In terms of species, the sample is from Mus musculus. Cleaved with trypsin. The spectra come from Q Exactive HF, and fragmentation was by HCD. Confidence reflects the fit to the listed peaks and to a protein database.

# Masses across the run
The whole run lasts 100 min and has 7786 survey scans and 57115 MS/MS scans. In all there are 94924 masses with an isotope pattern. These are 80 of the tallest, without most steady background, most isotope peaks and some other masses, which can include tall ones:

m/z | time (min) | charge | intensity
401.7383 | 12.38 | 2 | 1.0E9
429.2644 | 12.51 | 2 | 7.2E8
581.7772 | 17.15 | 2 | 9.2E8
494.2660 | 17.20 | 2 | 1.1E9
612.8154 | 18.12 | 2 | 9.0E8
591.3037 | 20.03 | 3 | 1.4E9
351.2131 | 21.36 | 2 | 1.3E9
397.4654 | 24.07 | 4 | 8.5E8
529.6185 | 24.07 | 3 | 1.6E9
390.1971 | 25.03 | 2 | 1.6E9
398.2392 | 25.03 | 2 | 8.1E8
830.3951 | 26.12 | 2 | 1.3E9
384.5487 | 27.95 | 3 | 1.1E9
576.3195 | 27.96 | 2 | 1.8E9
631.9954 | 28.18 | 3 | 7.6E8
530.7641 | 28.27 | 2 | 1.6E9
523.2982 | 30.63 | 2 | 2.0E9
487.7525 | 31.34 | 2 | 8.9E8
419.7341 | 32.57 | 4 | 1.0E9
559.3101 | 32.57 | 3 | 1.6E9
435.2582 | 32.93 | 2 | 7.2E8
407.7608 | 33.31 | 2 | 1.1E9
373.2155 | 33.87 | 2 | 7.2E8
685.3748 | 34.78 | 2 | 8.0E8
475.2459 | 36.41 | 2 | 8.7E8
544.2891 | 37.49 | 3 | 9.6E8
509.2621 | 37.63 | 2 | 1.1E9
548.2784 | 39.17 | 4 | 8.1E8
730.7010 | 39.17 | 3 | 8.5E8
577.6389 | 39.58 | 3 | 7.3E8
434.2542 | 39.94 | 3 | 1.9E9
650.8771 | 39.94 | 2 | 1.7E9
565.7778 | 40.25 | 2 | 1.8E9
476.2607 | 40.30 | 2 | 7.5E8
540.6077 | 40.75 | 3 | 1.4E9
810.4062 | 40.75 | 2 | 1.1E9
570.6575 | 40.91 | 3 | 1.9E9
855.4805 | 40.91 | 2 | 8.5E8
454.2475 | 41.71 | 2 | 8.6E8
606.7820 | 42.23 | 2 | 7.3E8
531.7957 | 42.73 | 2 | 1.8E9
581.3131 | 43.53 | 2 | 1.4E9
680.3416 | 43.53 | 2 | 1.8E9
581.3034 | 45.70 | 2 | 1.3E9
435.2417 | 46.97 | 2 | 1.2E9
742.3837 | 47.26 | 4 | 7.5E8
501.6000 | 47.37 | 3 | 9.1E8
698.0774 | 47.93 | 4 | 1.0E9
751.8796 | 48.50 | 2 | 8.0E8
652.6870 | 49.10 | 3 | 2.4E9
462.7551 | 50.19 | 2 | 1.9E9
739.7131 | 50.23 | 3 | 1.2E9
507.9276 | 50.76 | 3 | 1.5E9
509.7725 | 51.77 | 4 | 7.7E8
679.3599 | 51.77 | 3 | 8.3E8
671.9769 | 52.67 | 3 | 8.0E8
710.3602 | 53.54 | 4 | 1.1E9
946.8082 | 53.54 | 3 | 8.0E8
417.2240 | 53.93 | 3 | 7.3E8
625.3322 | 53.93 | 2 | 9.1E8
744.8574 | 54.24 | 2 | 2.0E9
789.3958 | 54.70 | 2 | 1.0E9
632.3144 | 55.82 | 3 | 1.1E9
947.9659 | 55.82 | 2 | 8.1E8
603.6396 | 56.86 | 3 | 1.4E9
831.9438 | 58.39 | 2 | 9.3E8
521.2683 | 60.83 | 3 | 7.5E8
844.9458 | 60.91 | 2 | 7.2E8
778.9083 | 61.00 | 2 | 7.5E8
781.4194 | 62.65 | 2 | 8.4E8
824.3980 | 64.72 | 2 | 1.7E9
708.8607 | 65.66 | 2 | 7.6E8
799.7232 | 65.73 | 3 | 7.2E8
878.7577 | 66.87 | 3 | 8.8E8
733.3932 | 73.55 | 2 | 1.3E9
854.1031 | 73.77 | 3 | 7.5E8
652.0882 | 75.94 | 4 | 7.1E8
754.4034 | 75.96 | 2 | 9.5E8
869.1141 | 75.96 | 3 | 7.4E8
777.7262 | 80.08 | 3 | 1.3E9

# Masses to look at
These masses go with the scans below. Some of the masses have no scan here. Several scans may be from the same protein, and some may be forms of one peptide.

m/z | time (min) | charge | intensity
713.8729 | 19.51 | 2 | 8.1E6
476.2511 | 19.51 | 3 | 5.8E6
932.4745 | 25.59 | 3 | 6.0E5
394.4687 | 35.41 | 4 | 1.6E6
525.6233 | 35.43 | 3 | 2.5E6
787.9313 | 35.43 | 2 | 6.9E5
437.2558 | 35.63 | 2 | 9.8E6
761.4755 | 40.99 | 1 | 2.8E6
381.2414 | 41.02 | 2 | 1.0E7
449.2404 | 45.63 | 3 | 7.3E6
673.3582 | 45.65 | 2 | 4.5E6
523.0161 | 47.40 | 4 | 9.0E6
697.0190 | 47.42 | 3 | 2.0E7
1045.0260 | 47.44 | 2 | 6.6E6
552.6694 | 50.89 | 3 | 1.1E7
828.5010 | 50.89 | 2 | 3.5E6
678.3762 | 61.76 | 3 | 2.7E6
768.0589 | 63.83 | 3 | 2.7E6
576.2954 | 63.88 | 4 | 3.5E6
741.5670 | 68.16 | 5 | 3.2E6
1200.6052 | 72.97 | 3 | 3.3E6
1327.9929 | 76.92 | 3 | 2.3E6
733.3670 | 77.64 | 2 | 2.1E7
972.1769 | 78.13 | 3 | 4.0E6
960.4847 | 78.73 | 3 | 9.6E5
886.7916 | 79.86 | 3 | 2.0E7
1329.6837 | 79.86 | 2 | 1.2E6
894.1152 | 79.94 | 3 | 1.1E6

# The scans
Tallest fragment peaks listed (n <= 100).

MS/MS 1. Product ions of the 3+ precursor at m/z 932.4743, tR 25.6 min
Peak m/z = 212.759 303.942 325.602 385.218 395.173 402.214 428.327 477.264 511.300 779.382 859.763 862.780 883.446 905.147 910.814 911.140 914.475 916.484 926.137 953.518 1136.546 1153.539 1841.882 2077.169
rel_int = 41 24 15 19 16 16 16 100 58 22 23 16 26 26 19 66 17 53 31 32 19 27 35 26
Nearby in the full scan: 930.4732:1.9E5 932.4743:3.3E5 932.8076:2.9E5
Peaks accounted for:
- 511.300: y(5)
- 1841.882: y(16)
- 385.218: b(3)
- 953.518: b(8)
- 477.264: b(8)^2
- 910.814: precursor-CH4SO^3
- 926.137: precursor-H2O^3
Match: IRDSLRPDHGQYM(ox)IKVENDHGVAK selected as M+1 0.55 / something else 0.45

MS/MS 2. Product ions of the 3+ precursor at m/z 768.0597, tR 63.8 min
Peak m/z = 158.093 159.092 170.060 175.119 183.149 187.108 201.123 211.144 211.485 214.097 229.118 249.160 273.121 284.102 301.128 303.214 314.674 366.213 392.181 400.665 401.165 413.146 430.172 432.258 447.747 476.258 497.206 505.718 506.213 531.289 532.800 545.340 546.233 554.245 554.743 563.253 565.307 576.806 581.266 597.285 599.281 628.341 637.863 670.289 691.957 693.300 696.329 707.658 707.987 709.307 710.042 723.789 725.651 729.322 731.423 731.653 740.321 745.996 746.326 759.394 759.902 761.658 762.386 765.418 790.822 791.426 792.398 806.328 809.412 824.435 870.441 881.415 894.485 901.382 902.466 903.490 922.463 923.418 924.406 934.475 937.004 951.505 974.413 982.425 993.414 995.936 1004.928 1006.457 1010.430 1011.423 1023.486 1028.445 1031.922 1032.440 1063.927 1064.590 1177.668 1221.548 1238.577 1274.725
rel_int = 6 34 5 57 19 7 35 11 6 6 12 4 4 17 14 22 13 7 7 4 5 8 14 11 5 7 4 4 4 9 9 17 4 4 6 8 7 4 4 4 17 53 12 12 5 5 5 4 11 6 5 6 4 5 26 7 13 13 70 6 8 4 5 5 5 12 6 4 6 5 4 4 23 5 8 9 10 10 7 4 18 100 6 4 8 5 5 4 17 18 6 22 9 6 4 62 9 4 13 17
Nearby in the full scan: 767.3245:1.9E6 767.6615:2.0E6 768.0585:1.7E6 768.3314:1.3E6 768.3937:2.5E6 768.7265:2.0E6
Peaks accounted for:
- 175.119: y(1)
- 303.214: y(2)
- 432.258: y(3)
- 545.340: y(4)
- 731.423: y(5)
- 366.213: y(5)^2
- 894.485: y(6)
- 447.747: y(6)^2
- 951.505: y(7)
- 476.258: y(7)^2
- 1064.590: y(8)
- 532.800: y(8)^2
- 1177.668: y(9)
- 1274.725: y(10)
- 637.863: y(10)^2
- 824.435: y(14)^2
- 937.004: y(16)^2
- 301.128: b(2)
- 430.172: b(3)
- 1028.445: b(9)
- 563.253: b(10)^2
- 1238.577: b(11)
- 158.093: y(1)-NH3
- 934.475: y(7)-NH3
- 284.102: b(2)-NH3
- 413.146: b(3)-NH3
- 1010.430: b(9)-H2O
- 1011.423: b(9)-NH3
- 505.718: b(9)-H2O^2
- 506.213: b(9)-NH3^2
- 554.245: b(10)-H2O^2
- 554.743: b(10)-NH3^2
- 1221.548: b(11)-NH3
- 696.329: b(13)-NH3^2
- 762.386: precursor-NH3^3
- 183.149: internal PI-CO
- 211.144: internal PI
- 599.281: internal PKDNGS
- 159.092: imm. W
Match: WNEPKDNGSPILGYWLEKR 0.99

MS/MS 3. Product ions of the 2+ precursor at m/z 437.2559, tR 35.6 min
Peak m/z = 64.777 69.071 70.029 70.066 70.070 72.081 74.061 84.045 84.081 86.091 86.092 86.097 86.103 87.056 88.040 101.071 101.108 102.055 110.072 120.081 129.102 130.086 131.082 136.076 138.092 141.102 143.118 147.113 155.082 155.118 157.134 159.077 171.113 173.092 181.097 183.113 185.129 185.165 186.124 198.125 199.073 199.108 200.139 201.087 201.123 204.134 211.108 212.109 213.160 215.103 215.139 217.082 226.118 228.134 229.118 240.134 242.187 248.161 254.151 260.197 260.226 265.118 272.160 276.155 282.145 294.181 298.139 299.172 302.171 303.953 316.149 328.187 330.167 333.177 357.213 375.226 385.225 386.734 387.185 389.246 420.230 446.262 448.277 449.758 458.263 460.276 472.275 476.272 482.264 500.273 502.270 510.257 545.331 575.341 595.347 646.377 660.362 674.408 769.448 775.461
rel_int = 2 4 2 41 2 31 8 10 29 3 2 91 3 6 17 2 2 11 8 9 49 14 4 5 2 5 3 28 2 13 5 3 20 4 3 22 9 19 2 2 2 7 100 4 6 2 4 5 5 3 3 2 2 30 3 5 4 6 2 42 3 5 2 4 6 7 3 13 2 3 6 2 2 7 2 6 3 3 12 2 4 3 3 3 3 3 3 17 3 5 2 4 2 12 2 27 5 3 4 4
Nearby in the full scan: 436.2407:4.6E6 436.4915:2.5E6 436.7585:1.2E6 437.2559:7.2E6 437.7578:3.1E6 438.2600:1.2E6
Peaks accounted for:
- 147.113: y(1)
- 260.197: y(2)
- 375.226: y(3)
- 476.272: y(4)
- 575.341: y(5)
- 646.377: y(6)
- 228.134: b(2)
- 299.172: b(3)
- 129.102: y(1)-H2O
- 130.086: y(1)-NH3
- 242.187: y(2)-H2O
- 357.213: y(3)-H2O
- 458.263: y(4)-H2O
- 211.108: b(2)-NH3
- 282.145: b(3)-NH3
- 482.264: b(5)-NH3
- 87.056: a(1)
- 200.139: a(2)
- 143.118: internal AV-CO
- 157.134: internal LA-CO
- 171.113: internal AV
- 183.113: internal VT-H2O
- 185.129: internal LA
- 199.073: internal TD-H2O
- 201.123: internal VT
- 217.082: internal TD
- 229.118: internal DI
- 254.151: internal AVT-H2O
- 272.160: internal AVT
- 298.139: internal VTD-H2O
- 316.149: internal VTD
- 330.167: internal TDI
- 387.185: internal AVTD
- 72.081: imm. V
- 74.061: imm. T
- 84.081: imm. K-NH3
- 86.097: imm. L/I
- 88.040: imm. D
- 101.108: imm. K
Match: NLAVTDIK 0.99

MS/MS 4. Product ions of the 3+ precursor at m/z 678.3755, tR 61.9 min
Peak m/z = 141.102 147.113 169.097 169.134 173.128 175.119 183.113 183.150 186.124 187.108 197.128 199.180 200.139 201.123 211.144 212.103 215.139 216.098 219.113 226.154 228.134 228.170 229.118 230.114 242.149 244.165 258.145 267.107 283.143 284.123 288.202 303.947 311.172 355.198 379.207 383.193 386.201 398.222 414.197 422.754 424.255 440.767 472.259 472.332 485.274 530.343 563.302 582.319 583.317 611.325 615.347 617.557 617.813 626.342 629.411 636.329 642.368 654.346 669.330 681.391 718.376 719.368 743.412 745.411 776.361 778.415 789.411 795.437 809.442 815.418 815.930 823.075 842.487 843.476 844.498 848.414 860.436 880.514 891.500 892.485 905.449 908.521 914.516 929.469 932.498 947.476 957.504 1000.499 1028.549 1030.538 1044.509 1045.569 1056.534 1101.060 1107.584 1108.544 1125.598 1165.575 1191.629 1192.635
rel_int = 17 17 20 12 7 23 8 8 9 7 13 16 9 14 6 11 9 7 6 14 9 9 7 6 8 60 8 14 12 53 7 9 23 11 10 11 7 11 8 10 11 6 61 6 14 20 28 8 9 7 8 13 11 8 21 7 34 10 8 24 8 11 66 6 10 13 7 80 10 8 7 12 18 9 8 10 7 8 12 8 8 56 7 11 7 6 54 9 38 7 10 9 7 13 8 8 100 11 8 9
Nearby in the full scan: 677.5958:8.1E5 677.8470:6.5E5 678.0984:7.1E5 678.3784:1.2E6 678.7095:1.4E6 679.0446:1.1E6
Peaks accounted for:
- 147.113: y(1)
- 244.165: y(2)
- 472.259: y(4)
- 642.368: y(6)
- 743.412: y(7)
- 842.487: y(8)
- 957.504: y(9)
- 1028.549: y(10)
- 1125.598: y(11)
- 563.302: y(11)^2
- 228.170: b(2)
- 485.274: b(5)
- 582.319: b(6)
- 681.391: b(7)
- 795.437: b(8)
- 398.222: b(8)^2
- 908.521: b(9)
- 1191.629: b(12)
- 226.154: y(2)-H2O
- 1107.584: y(11)-H2O
- 611.325: y(12)-NH3^2
- 211.144: b(2)-NH3
- 141.102: b(3)-H2O^2
- 778.415: b(8)-NH3
- 891.500: b(9)-NH3
- 169.097: internal PA
- 169.134: internal PV-CO
- 173.128: internal VT-CO
- 183.113: internal VT-H2O
- 197.128: internal PV
- 200.139: internal KA
- 201.123: internal VT
- 228.134: internal NI
- 258.145: internal VTG
- 284.123: internal GEP
- 311.172: internal PVN
- 383.193: internal GEPV
- 386.201: internal KAGE
- 424.255: internal PVNI
- 1192.635: b(12) isotope
Match: VKAGEPVNIPADVTGLPMPK 0.99

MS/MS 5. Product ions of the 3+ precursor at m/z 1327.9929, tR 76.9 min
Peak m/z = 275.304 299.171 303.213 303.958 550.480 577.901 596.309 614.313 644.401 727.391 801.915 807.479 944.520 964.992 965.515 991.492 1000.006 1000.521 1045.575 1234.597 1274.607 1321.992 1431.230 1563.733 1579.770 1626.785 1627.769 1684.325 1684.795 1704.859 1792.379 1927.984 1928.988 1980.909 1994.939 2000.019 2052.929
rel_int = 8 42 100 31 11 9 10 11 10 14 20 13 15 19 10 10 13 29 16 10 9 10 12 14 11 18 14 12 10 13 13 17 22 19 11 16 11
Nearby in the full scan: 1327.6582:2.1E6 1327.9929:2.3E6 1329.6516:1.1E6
Peaks accounted for:
- 303.213: y(2)
- 644.401: y(5)
- 807.479: y(6)
- 944.520: y(7)
- 1045.575: y(8)
- 801.915: y(14)^2
- 1927.984: y(17)
- 1000.006: y(18)^2
- 1626.785: y(28)^2
- 299.171: b(3)
- 614.313: b(6)
- 727.391: b(7)
- 1980.909: b(17)
- 1274.607: b(23)^2
- 991.492: y(18)-NH3^2
- 596.309: b(6)-H2O
- 1928.988: y(17) isotope
Match: NLAVTDIKAESC(cam)YLTWDAPLDNGGSEITHYIIDKR selected as M+3 0.90

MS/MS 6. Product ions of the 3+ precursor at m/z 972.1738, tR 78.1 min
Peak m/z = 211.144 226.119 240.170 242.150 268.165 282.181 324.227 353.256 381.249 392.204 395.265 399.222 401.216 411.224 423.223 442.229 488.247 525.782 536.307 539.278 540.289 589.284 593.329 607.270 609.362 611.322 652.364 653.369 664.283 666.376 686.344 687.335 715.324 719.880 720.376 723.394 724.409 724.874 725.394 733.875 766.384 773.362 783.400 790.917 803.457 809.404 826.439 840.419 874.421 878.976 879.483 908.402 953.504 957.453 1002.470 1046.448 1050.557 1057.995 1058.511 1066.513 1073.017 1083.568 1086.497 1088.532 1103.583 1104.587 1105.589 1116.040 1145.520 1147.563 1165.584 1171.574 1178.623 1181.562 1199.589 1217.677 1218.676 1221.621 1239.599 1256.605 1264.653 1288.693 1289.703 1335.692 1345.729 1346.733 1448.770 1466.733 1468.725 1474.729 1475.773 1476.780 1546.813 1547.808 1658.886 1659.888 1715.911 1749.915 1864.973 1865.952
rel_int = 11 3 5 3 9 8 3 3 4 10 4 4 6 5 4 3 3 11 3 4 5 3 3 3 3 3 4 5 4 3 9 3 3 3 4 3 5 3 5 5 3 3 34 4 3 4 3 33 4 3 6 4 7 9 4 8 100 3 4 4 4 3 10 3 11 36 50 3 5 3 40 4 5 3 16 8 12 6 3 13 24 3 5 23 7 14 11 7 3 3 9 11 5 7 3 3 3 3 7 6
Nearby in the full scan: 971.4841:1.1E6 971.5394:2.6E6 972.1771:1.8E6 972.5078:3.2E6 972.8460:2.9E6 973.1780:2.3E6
Peaks accounted for:
- 401.216: y(3)
- 488.247: y(4)
- 589.284: y(5)
- 686.344: y(6)
- 783.400: y(7)
- 392.204: y(7)^2
- 840.419: y(8)
- 953.504: y(9)
- 1050.557: y(10)
- 525.782: y(10)^2
- 1165.584: y(11)
- 1264.653: y(12)
- 1335.692: y(13)
- 1448.770: y(14)
- 1658.886: y(16)
- 1715.911: y(17)
- 607.270: b(5)
- 664.283: b(6)
- 957.453: b(9)
- 1086.497: b(10)
- 1199.589: b(11)
- 1256.605: b(12)
- 1466.733: b(14)
- 733.875: b(14)^2
- 1749.915: b(17)
- 1864.973: b(18)
- 766.384: y(7)-NH3
- 1147.563: y(11)-H2O
- 226.119: b(2)-NH3
- 1181.562: b(11)-H2O
- 1239.599: b(12)-NH3
- 724.874: b(14)-H2O^2
- 1058.511: a(10)
- 211.144: internal PI
- 268.165: internal IGP
- 324.227: internal PIL
- 381.249: internal IGPI
- 395.265: internal PILA
- 399.222: internal VEIG
- 423.223: internal PPVE
- 536.307: internal PPVEI
- 593.329: internal PPVEIG
- 609.362: internal PILAVD
- 1659.888: y(16) isotope
Match: NKFGC(cam)GPPVEIGPILAVDPLGPPTSPER 0.99

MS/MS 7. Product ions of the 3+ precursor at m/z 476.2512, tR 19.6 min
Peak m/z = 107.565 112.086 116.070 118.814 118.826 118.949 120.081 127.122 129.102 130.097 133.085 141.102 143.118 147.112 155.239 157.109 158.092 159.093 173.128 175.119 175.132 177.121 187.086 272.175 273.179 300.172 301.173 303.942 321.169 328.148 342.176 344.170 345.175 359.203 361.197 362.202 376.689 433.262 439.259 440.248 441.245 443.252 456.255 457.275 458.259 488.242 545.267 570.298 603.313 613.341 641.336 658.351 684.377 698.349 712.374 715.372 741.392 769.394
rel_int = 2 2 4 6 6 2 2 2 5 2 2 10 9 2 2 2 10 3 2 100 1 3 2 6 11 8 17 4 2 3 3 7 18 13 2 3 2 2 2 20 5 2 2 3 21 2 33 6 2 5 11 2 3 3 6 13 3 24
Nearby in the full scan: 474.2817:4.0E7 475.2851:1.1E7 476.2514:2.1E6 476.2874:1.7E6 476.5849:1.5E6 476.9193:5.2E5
Peaks accounted for:
- 175.119: y(1)
- 359.203: y(3)
- 488.242: y(4)
- 545.267: y(5)
- 658.351: y(6)
- 715.372: y(7)
- 456.255: b(4)
- 570.298: b(5)
- 641.336: b(6)
- 321.169: b(6)^2
- 712.374: b(7)
- 769.394: b(8)
- 157.109: y(1)-H2O
- 158.092: y(1)-NH3
- 342.176: y(3)-NH3
- 698.349: y(7)-NH3
- 120.081: b(2)-NH3^2
- 376.689: b(8)-NH3^2
- 613.341: a(6)
- 684.377: a(7)
- 112.086: imm. R-NH3
- 159.093: y(1)-NH3 isotope
Match: VRAENAAGIGEPSR 0.99

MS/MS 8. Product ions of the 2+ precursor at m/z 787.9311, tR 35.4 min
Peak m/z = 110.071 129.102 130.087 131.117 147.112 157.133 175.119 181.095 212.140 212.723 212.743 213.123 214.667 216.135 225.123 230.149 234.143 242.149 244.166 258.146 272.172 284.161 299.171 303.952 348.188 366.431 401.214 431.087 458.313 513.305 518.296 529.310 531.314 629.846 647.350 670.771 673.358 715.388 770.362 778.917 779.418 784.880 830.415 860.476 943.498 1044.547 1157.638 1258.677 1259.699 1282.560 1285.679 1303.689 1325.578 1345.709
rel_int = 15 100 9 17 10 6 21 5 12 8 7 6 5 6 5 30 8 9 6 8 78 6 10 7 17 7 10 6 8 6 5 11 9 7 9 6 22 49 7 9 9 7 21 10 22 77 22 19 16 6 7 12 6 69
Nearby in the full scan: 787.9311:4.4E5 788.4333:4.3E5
Peaks accounted for:
- 175.119: y(1)
- 272.172: y(2)
- 401.214: y(3)
- 529.310: y(4)
- 715.388: y(5)
- 830.415: y(6)
- 943.498: y(7)
- 1044.547: y(8)
- 1157.638: y(9)
- 1258.677: y(10)
- 629.846: y(10)^2
- 1345.709: y(11)
- 673.358: y(11)^2
- 230.149: b(2)
- 531.314: b(5)
- 860.476: b(8)
- 1303.689: b(11)
- 212.140: b(2)-H2O
- 213.123: b(2)-NH3
- 299.171: b(3)-H2O
- 513.305: b(5)-H2O
- 1285.679: b(11)-H2O
- 779.418: precursor-NH3^2
- 216.135: internal KS
- 258.146: internal KE
Match: TKSTITLDWKEPR 0.99

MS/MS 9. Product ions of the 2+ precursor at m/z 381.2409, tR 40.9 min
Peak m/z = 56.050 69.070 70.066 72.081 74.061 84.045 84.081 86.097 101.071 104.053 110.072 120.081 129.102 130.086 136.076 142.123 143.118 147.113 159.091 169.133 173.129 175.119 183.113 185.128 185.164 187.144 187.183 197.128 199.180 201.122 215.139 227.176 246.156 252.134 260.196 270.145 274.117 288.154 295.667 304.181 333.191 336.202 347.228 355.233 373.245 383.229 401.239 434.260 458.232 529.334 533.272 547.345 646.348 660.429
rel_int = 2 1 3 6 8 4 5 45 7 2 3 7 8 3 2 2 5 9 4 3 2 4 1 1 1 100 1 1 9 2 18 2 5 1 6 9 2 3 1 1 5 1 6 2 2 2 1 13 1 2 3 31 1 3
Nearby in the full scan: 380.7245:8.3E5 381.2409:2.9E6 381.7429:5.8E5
Peaks accounted for:
- 147.113: y(1)
- 260.196: y(2)
- 347.228: y(3)
- 434.260: y(4)
- 547.345: y(5)
- 660.429: y(6)
- 215.139: b(2)
- 129.102: y(1)-H2O
- 130.086: y(1)-NH3
- 529.334: y(5)-H2O
- 197.128: b(2)-H2O
- 74.061: a(1)
- 187.144: a(2)
- 173.129: internal LS-CO
- 183.113: internal LS-H2O
- 199.180: internal LL-CO
- 201.122: internal LS
- 227.176: internal LL
- 270.145: internal LSS-H2O
- 288.154: internal LSS
- 401.239: internal LLSS
- 84.081: imm. K-NH3
- 86.097: imm. L/I
Match: TLLSSLK 0.99

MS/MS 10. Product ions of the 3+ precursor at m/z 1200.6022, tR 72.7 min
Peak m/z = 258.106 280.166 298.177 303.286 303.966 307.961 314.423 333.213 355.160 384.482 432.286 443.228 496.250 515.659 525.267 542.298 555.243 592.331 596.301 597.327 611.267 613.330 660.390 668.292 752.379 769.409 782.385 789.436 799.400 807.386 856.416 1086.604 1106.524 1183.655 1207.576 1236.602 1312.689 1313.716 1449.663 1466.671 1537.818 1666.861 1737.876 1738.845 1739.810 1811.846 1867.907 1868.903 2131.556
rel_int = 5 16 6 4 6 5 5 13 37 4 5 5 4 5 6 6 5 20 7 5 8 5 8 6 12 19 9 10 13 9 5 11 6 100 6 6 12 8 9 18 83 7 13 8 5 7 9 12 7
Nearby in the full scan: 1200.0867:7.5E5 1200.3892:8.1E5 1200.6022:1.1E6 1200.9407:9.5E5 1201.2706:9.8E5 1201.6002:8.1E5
Peaks accounted for:
- 333.213: y(3)
- 432.286: y(4)
- 660.390: y(6)
- 789.436: y(7)
- 1086.604: y(10)
- 1183.655: y(11)
- 592.331: y(11)^2
- 1312.689: y(12)
- 1537.818: y(14)
- 769.409: y(14)^2
- 1666.861: y(15)
- 1737.876: y(16)
- 542.298: b(6)
- 613.330: b(7)
- 799.400: b(9)
- 856.416: b(10)
- 1236.602: b(14)
- 1466.671: b(16)
- 525.267: b(6)-NH3
- 596.301: b(7)-NH3
- 1449.663: b(16)-NH3
- 258.106: internal QE
- 280.166: internal PVT-H2O
- 298.177: internal PVT
- 355.160: internal EPQ
- 597.327: internal PVTVAE
- 611.267: internal PPGETE
Match: VSAVNAAGEGPPGETEPVTVAEPQEPPTVELDVSVK 0.90

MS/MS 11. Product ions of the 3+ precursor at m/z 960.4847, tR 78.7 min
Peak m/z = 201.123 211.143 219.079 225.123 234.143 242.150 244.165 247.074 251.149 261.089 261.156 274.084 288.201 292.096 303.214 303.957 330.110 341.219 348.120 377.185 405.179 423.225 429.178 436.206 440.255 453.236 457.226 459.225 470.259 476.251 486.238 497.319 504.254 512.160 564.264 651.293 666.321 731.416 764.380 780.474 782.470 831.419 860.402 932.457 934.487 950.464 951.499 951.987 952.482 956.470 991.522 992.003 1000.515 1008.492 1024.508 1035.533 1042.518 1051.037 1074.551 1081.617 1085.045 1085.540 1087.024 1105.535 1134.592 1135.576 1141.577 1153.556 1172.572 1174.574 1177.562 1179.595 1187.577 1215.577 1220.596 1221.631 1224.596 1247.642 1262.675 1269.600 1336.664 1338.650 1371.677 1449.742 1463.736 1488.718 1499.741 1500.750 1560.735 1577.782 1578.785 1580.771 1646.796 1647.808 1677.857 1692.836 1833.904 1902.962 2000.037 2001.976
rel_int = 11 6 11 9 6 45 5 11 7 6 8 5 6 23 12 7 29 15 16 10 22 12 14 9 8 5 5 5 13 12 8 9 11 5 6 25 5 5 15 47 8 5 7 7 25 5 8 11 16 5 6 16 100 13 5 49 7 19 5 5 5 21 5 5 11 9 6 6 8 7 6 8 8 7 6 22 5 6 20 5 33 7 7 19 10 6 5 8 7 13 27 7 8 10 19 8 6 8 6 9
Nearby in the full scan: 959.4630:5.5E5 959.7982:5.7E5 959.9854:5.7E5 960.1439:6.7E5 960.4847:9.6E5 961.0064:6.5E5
Peaks accounted for:
- 303.214: y(2)
- 731.416: y(5)
- 951.499: y(7)
- 476.251: y(7)^2
- 1262.675: y(10)
- 1463.736: y(13)
- 1577.782: y(14)
- 1692.836: y(15)
- 1902.962: y(17)
- 951.987: y(17)^2
- 2000.037: y(18)
- 1000.515: y(18)^2
- 1051.037: y(19)^2
- 1187.577: y(21)^2
- 292.096: b(3)
- 405.179: b(4)
- 504.254: b(5)
- 934.487: y(7)-NH3
- 1035.533: y(8)-NH3
- 991.522: y(18)-H2O^2
- 992.003: y(18)-NH3^2
- 1042.518: y(19)-NH3^2
- 1135.576: y(20)-NH3^2
- 274.084: b(3)-H2O
- 486.238: b(5)-H2O
- 860.402: b(8)-H2O
- 377.185: a(4)
- 423.225: internal PPLD
- 952.482: y(17)^2 isotope
- 1578.785: y(14) isotope
Match: GSM(ox)LVSWTPPLDNGGSPITGYWLEKR selected as M+2 0.99

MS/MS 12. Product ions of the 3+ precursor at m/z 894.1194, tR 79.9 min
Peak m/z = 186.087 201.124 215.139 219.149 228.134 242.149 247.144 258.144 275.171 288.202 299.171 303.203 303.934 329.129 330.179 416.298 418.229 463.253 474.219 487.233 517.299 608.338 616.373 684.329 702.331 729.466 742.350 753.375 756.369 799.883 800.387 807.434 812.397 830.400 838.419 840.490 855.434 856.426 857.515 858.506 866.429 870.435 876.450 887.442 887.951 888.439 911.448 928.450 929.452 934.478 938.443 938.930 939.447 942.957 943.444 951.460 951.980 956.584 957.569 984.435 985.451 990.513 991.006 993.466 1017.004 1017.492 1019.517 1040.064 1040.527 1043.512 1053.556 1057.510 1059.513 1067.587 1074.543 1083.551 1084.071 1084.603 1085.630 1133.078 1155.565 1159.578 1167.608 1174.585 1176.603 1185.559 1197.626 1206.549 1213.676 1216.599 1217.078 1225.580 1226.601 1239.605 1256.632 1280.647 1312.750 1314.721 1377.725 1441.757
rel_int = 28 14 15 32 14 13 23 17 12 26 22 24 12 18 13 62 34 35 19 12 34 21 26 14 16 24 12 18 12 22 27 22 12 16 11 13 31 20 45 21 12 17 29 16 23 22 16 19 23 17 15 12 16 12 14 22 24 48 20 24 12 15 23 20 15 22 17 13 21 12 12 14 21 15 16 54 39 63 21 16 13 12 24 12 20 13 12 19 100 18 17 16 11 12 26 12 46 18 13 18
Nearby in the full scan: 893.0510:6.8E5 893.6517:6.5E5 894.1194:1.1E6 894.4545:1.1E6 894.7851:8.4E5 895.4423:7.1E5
Peaks accounted for: -
Match: no peptide assigned

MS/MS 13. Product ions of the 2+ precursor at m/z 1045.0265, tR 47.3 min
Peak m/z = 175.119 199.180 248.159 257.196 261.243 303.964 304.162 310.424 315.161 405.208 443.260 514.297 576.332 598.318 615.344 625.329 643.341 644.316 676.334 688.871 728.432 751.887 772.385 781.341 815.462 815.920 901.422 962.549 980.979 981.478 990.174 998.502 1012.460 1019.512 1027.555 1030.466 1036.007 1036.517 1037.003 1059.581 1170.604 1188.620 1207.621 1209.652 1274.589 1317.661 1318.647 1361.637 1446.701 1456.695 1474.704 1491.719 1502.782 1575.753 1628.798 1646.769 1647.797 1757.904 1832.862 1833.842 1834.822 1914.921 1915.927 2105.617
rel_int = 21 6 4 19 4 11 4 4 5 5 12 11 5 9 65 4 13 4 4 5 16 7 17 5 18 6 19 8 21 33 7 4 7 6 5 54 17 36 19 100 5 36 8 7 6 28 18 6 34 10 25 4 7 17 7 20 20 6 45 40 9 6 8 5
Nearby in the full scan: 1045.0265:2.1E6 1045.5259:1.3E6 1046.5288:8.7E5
Peaks accounted for:
- 175.119: y(1)
- 304.162: y(2)
- 405.208: y(3)
- 615.344: y(5)
- 728.432: y(6)
- 815.462: y(7)
- 1059.581: y(9)
- 1188.620: y(10)
- 1317.661: y(11)
- 1446.701: y(12)
- 1575.753: y(13)
- 1646.769: y(14)
- 1832.862: y(16)
- 980.979: y(17)^2
- 257.196: b(2)
- 443.260: b(4)
- 514.297: b(5)
- 643.341: b(6)
- 772.385: b(7)
- 901.422: b(8)
- 1030.466: b(9)
- 1274.589: b(11)
- 1361.637: b(12)
- 1474.704: b(13)
- 1914.921: b(17)
- 598.318: y(5)-NH3
- 1170.604: y(10)-H2O
- 1628.798: y(14)-H2O
- 625.329: b(6)-H2O
- 1012.460: b(9)-H2O
- 1456.695: b(13)-H2O
- 1036.007: precursor-H2O^2
- 1036.517: precursor-NH3^2
- 981.478: y(17)^2 isotope
- 1915.927: b(17) isotope
Match: KKGEAEEEEPFSLPLTER 0.99

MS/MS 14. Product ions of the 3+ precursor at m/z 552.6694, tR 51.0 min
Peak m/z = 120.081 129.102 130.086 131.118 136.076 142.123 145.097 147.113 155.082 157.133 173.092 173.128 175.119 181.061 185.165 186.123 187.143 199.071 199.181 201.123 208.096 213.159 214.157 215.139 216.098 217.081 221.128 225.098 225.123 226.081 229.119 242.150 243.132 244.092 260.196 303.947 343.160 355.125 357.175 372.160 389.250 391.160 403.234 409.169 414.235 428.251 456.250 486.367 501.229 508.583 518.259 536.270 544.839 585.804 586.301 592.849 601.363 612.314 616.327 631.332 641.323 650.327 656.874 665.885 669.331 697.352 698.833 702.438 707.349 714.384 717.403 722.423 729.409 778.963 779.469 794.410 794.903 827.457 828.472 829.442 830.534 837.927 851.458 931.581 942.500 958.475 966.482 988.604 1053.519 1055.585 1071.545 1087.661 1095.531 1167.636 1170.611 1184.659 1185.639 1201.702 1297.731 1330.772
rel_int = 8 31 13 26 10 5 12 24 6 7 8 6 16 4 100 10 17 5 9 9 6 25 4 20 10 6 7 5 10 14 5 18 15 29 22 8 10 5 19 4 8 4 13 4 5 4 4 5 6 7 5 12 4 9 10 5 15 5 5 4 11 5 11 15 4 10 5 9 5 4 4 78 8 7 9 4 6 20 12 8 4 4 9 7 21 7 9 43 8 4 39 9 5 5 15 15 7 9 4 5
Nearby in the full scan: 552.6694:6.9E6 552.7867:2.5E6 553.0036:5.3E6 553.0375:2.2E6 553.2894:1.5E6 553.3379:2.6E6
Peaks accounted for:
- 147.113: y(1)
- 260.196: y(2)
- 187.143: y(3)^2
- 486.367: y(4)
- 702.438: y(6)
- 830.534: y(7)
- 931.581: y(8)
- 988.604: y(9)
- 1087.661: y(10)
- 1201.702: y(11)
- 601.363: y(11)^2
- 1330.772: y(12)
- 665.885: y(12)^2
- 722.423: y(13)^2
- 778.963: y(14)^2
- 213.159: b(2)
- 129.102: y(1)-H2O
- 130.086: y(1)-NH3
- 592.849: y(11)-NH3^2
- 656.874: y(12)-H2O^2
- 185.165: a(2)
- 343.160: internal ENV
- 357.175: internal IEN
- 779.469: y(14)^2 isotope
Match: VIIENVGTKSELIIK 0.99

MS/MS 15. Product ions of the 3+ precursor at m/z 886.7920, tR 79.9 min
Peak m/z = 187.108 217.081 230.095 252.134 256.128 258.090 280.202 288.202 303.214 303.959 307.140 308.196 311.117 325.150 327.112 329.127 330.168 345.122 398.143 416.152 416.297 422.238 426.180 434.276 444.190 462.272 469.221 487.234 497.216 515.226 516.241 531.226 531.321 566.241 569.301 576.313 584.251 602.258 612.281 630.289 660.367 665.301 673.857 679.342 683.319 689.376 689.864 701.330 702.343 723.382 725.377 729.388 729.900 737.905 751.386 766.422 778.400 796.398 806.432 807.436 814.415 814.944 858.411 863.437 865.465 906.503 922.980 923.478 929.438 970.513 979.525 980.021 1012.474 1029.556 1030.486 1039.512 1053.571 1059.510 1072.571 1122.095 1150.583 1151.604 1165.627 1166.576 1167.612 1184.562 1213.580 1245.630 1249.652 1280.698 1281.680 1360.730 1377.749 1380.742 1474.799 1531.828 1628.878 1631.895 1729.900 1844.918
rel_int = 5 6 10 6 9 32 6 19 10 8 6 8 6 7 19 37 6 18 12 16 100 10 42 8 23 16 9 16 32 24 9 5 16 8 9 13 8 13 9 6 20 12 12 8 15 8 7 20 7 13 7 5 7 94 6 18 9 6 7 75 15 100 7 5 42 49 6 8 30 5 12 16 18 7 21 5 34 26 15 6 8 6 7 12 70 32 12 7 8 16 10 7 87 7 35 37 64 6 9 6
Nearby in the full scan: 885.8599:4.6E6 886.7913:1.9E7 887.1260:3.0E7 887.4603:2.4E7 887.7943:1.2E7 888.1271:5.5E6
Peaks accounted for:
- 303.214: y(2)
- 416.297: y(3)
- 531.321: y(4)
- 660.367: y(5)
- 807.436: y(6)
- 906.503: y(7)
- 1053.571: y(8)
- 1167.612: y(9)
- 1280.698: y(10)
- 1377.749: y(11)
- 689.376: y(11)^2
- 1474.799: y(12)
- 737.905: y(12)^2
- 1531.828: y(13)
- 766.422: y(13)^2
- 1628.878: y(14)
- 814.944: y(14)^2
- 865.465: y(15)^2
- 922.980: y(16)^2
- 979.525: y(17)^2
- 1072.571: y(19)^2
- 1122.095: y(20)^2
- 1165.627: y(21)^2
- 1245.630: y(22)^2
- 329.127: b(3)
- 515.226: b(5)
- 602.258: b(6)
- 701.330: b(7)
- 814.415: b(8)
- 929.438: b(9)
- 1030.486: b(10)
- 1184.562: b(12)
- 1150.583: y(9)-NH3
- 1360.730: y(11)-NH3
- 729.388: y(12)-NH3^2
- 806.432: y(14)-NH3^2
- 970.513: y(17)-H2O^2
- 311.117: b(3)-H2O
- 398.143: b(4)-H2O
- 497.216: b(5)-H2O
- 584.251: b(6)-H2O
- 683.319: b(7)-H2O
- 796.398: b(8)-H2O
- 1012.474: b(10)-H2O
- 487.234: a(5)
- 187.108: internal SV
- 217.081: internal DT
- 230.095: internal PC(cam)-CO
- 252.134: internal PGP
- 256.128: internal TPG
- 258.090: internal PC(cam)
- 308.196: internal PPI
- 327.112: internal PC(cam)S-H2O
- 330.168: internal LDT
- 345.122: internal PC(cam)S
- 422.238: internal PPIN
- 444.190: internal PC(cam)SV
- 462.272: internal PGPPI
- 531.226: internal PC(cam)SVS
- 576.313: internal PGPPIN
- 630.289: internal PC(cam)SVSV
- 923.478: y(16)^2 isotope
- 980.021: y(17)^2 isotope
Match: APC(cam)SVSVLDTPGPPINFVFEDIRK 0.98

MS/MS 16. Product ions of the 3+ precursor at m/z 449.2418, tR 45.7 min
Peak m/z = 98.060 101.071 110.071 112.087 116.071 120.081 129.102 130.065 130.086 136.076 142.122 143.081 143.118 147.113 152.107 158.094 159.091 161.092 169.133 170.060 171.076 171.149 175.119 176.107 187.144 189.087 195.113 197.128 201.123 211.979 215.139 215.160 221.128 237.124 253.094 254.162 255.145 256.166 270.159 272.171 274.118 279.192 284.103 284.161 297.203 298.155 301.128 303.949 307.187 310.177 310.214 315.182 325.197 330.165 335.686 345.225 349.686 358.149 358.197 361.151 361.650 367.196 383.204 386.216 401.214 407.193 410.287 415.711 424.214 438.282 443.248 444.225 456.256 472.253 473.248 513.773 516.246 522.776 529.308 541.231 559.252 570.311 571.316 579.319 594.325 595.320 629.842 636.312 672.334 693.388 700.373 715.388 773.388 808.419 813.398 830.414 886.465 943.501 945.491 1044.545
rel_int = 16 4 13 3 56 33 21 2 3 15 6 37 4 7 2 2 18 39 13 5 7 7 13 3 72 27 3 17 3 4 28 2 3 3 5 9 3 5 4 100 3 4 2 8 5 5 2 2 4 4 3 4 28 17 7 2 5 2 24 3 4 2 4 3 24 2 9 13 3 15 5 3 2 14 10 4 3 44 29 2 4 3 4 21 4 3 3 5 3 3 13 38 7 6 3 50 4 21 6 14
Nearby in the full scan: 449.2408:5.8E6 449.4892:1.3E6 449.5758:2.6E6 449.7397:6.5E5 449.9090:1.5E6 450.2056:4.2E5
Against scan 8, the neutral mass is about 229.14 Da lighter. The peaks in common include scan 8's y(2), y(3), y(4), y(5), y(6), y(7), y(8) and y(10)^2.
Peaks accounted for:
- 175.119: y(1)
- 272.171: y(2)
- 401.214: y(3)
- 529.308: y(4)
- 715.388: y(5)
- 358.197: y(5)^2
- 830.414: y(6)
- 415.711: y(6)^2
- 943.501: y(7)
- 472.253: y(7)^2
- 1044.545: y(8)
- 522.776: y(8)^2
- 579.319: y(9)^2
- 629.842: y(10)^2
- 189.087: b(2)
- 158.094: y(1)-NH3
- 254.162: y(2)-H2O
- 255.145: y(2)-NH3
- 383.204: y(3)-H2O
- 349.686: y(5)-NH3^2
- 407.193: y(6)-NH3^2
- 513.773: y(8)-H2O^2
- 570.311: y(9)-H2O^2
- 171.076: b(2)-H2O
- 284.161: b(3)-H2O
- 161.092: a(2)
- 187.144: internal TI-CO
- 197.128: internal TI-H2O
- 215.139: internal TI
- 315.182: internal WK
- 330.165: internal TLD
- 443.248: internal ITLD
- 444.225: internal WKE
- 516.246: internal TLDW
- 559.252: internal DWKE
- 112.087: imm. R-NH3
- 159.091: imm. W
Match: STITLDWKEPR 0.99

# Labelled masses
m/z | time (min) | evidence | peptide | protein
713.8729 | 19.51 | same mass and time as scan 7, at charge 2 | VRAENAAGIGEPSR | Ttn
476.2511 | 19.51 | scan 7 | VRAENAAGIGEPSR | Ttn
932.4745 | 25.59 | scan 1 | IRDSLRPDHGQYM(ox)IKVENDHGVAK selected as M+1 (uncertain) | Ttn, if the peptide is right
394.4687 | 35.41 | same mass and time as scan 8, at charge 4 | TKSTITLDWKEPR | Ttn
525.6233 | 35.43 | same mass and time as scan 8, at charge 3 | TKSTITLDWKEPR | Ttn
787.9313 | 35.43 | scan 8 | TKSTITLDWKEPR | Ttn
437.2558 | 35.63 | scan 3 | NLAVTDIK | Ttn
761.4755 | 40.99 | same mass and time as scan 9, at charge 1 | TLLSSLK | Ttn
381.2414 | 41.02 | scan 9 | TLLSSLK | Ttn
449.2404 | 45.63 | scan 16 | STITLDWKEPR | Ttn
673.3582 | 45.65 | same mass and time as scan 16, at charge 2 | STITLDWKEPR | Ttn
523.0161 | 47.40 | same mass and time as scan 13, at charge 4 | KKGEAEEEEPFSLPLTER | Ttn
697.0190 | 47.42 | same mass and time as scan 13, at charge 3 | KKGEAEEEEPFSLPLTER | Ttn
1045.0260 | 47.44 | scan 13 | KKGEAEEEEPFSLPLTER | Ttn
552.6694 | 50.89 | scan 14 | VIIENVGTKSELIIK | Ttn
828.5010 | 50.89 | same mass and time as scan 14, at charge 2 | VIIENVGTKSELIIK | Ttn
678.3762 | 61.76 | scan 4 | VKAGEPVNIPADVTGLPMPK | Ttn
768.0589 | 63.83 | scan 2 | WNEPKDNGSPILGYWLEKR | Ttn
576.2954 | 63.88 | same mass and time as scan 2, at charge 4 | WNEPKDNGSPILGYWLEKR | Ttn
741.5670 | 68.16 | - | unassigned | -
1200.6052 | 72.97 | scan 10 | VSAVNAAGEGPPGETEPVTVAEPQEPPTVELDVSVK | Ttn
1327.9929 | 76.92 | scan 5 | NLAVTDIKAESC(cam)YLTWDAPLDNGGSEITHYIIDKR selected as M+3 | Ttn
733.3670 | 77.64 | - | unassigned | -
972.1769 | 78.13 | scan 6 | NKFGC(cam)GPPVEIGPILAVDPLGPPTSPER | Ttn
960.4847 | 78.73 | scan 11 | GSM(ox)LVSWTPPLDNGGSPITGYWLEKR selected as M+2 | Ttn
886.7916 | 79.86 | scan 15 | APC(cam)SVSVLDTPGPPINFVFEDIRK | Ttn
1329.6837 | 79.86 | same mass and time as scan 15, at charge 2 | APC(cam)SVSVLDTPGPPINFVFEDIRK | Ttn
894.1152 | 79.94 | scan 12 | unassigned | -

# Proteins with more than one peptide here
- Scans 2, 3, 4, 5, 6, 7, 8, 9, 10, 11, 13, 14, 15 and 16: 14 peptides of Titin (Ttn, A2ASS6). These scans cover residues 16443-16456, 16525-16542, 16581-16604, 16712-16730, 16743-16749, 16865-16900, 16939-16953, 17062-17089, 17096-17108, 17199-17218, 17292-17326 and 17402-17427 of its 35213 residues. Scan 1 may belong here too.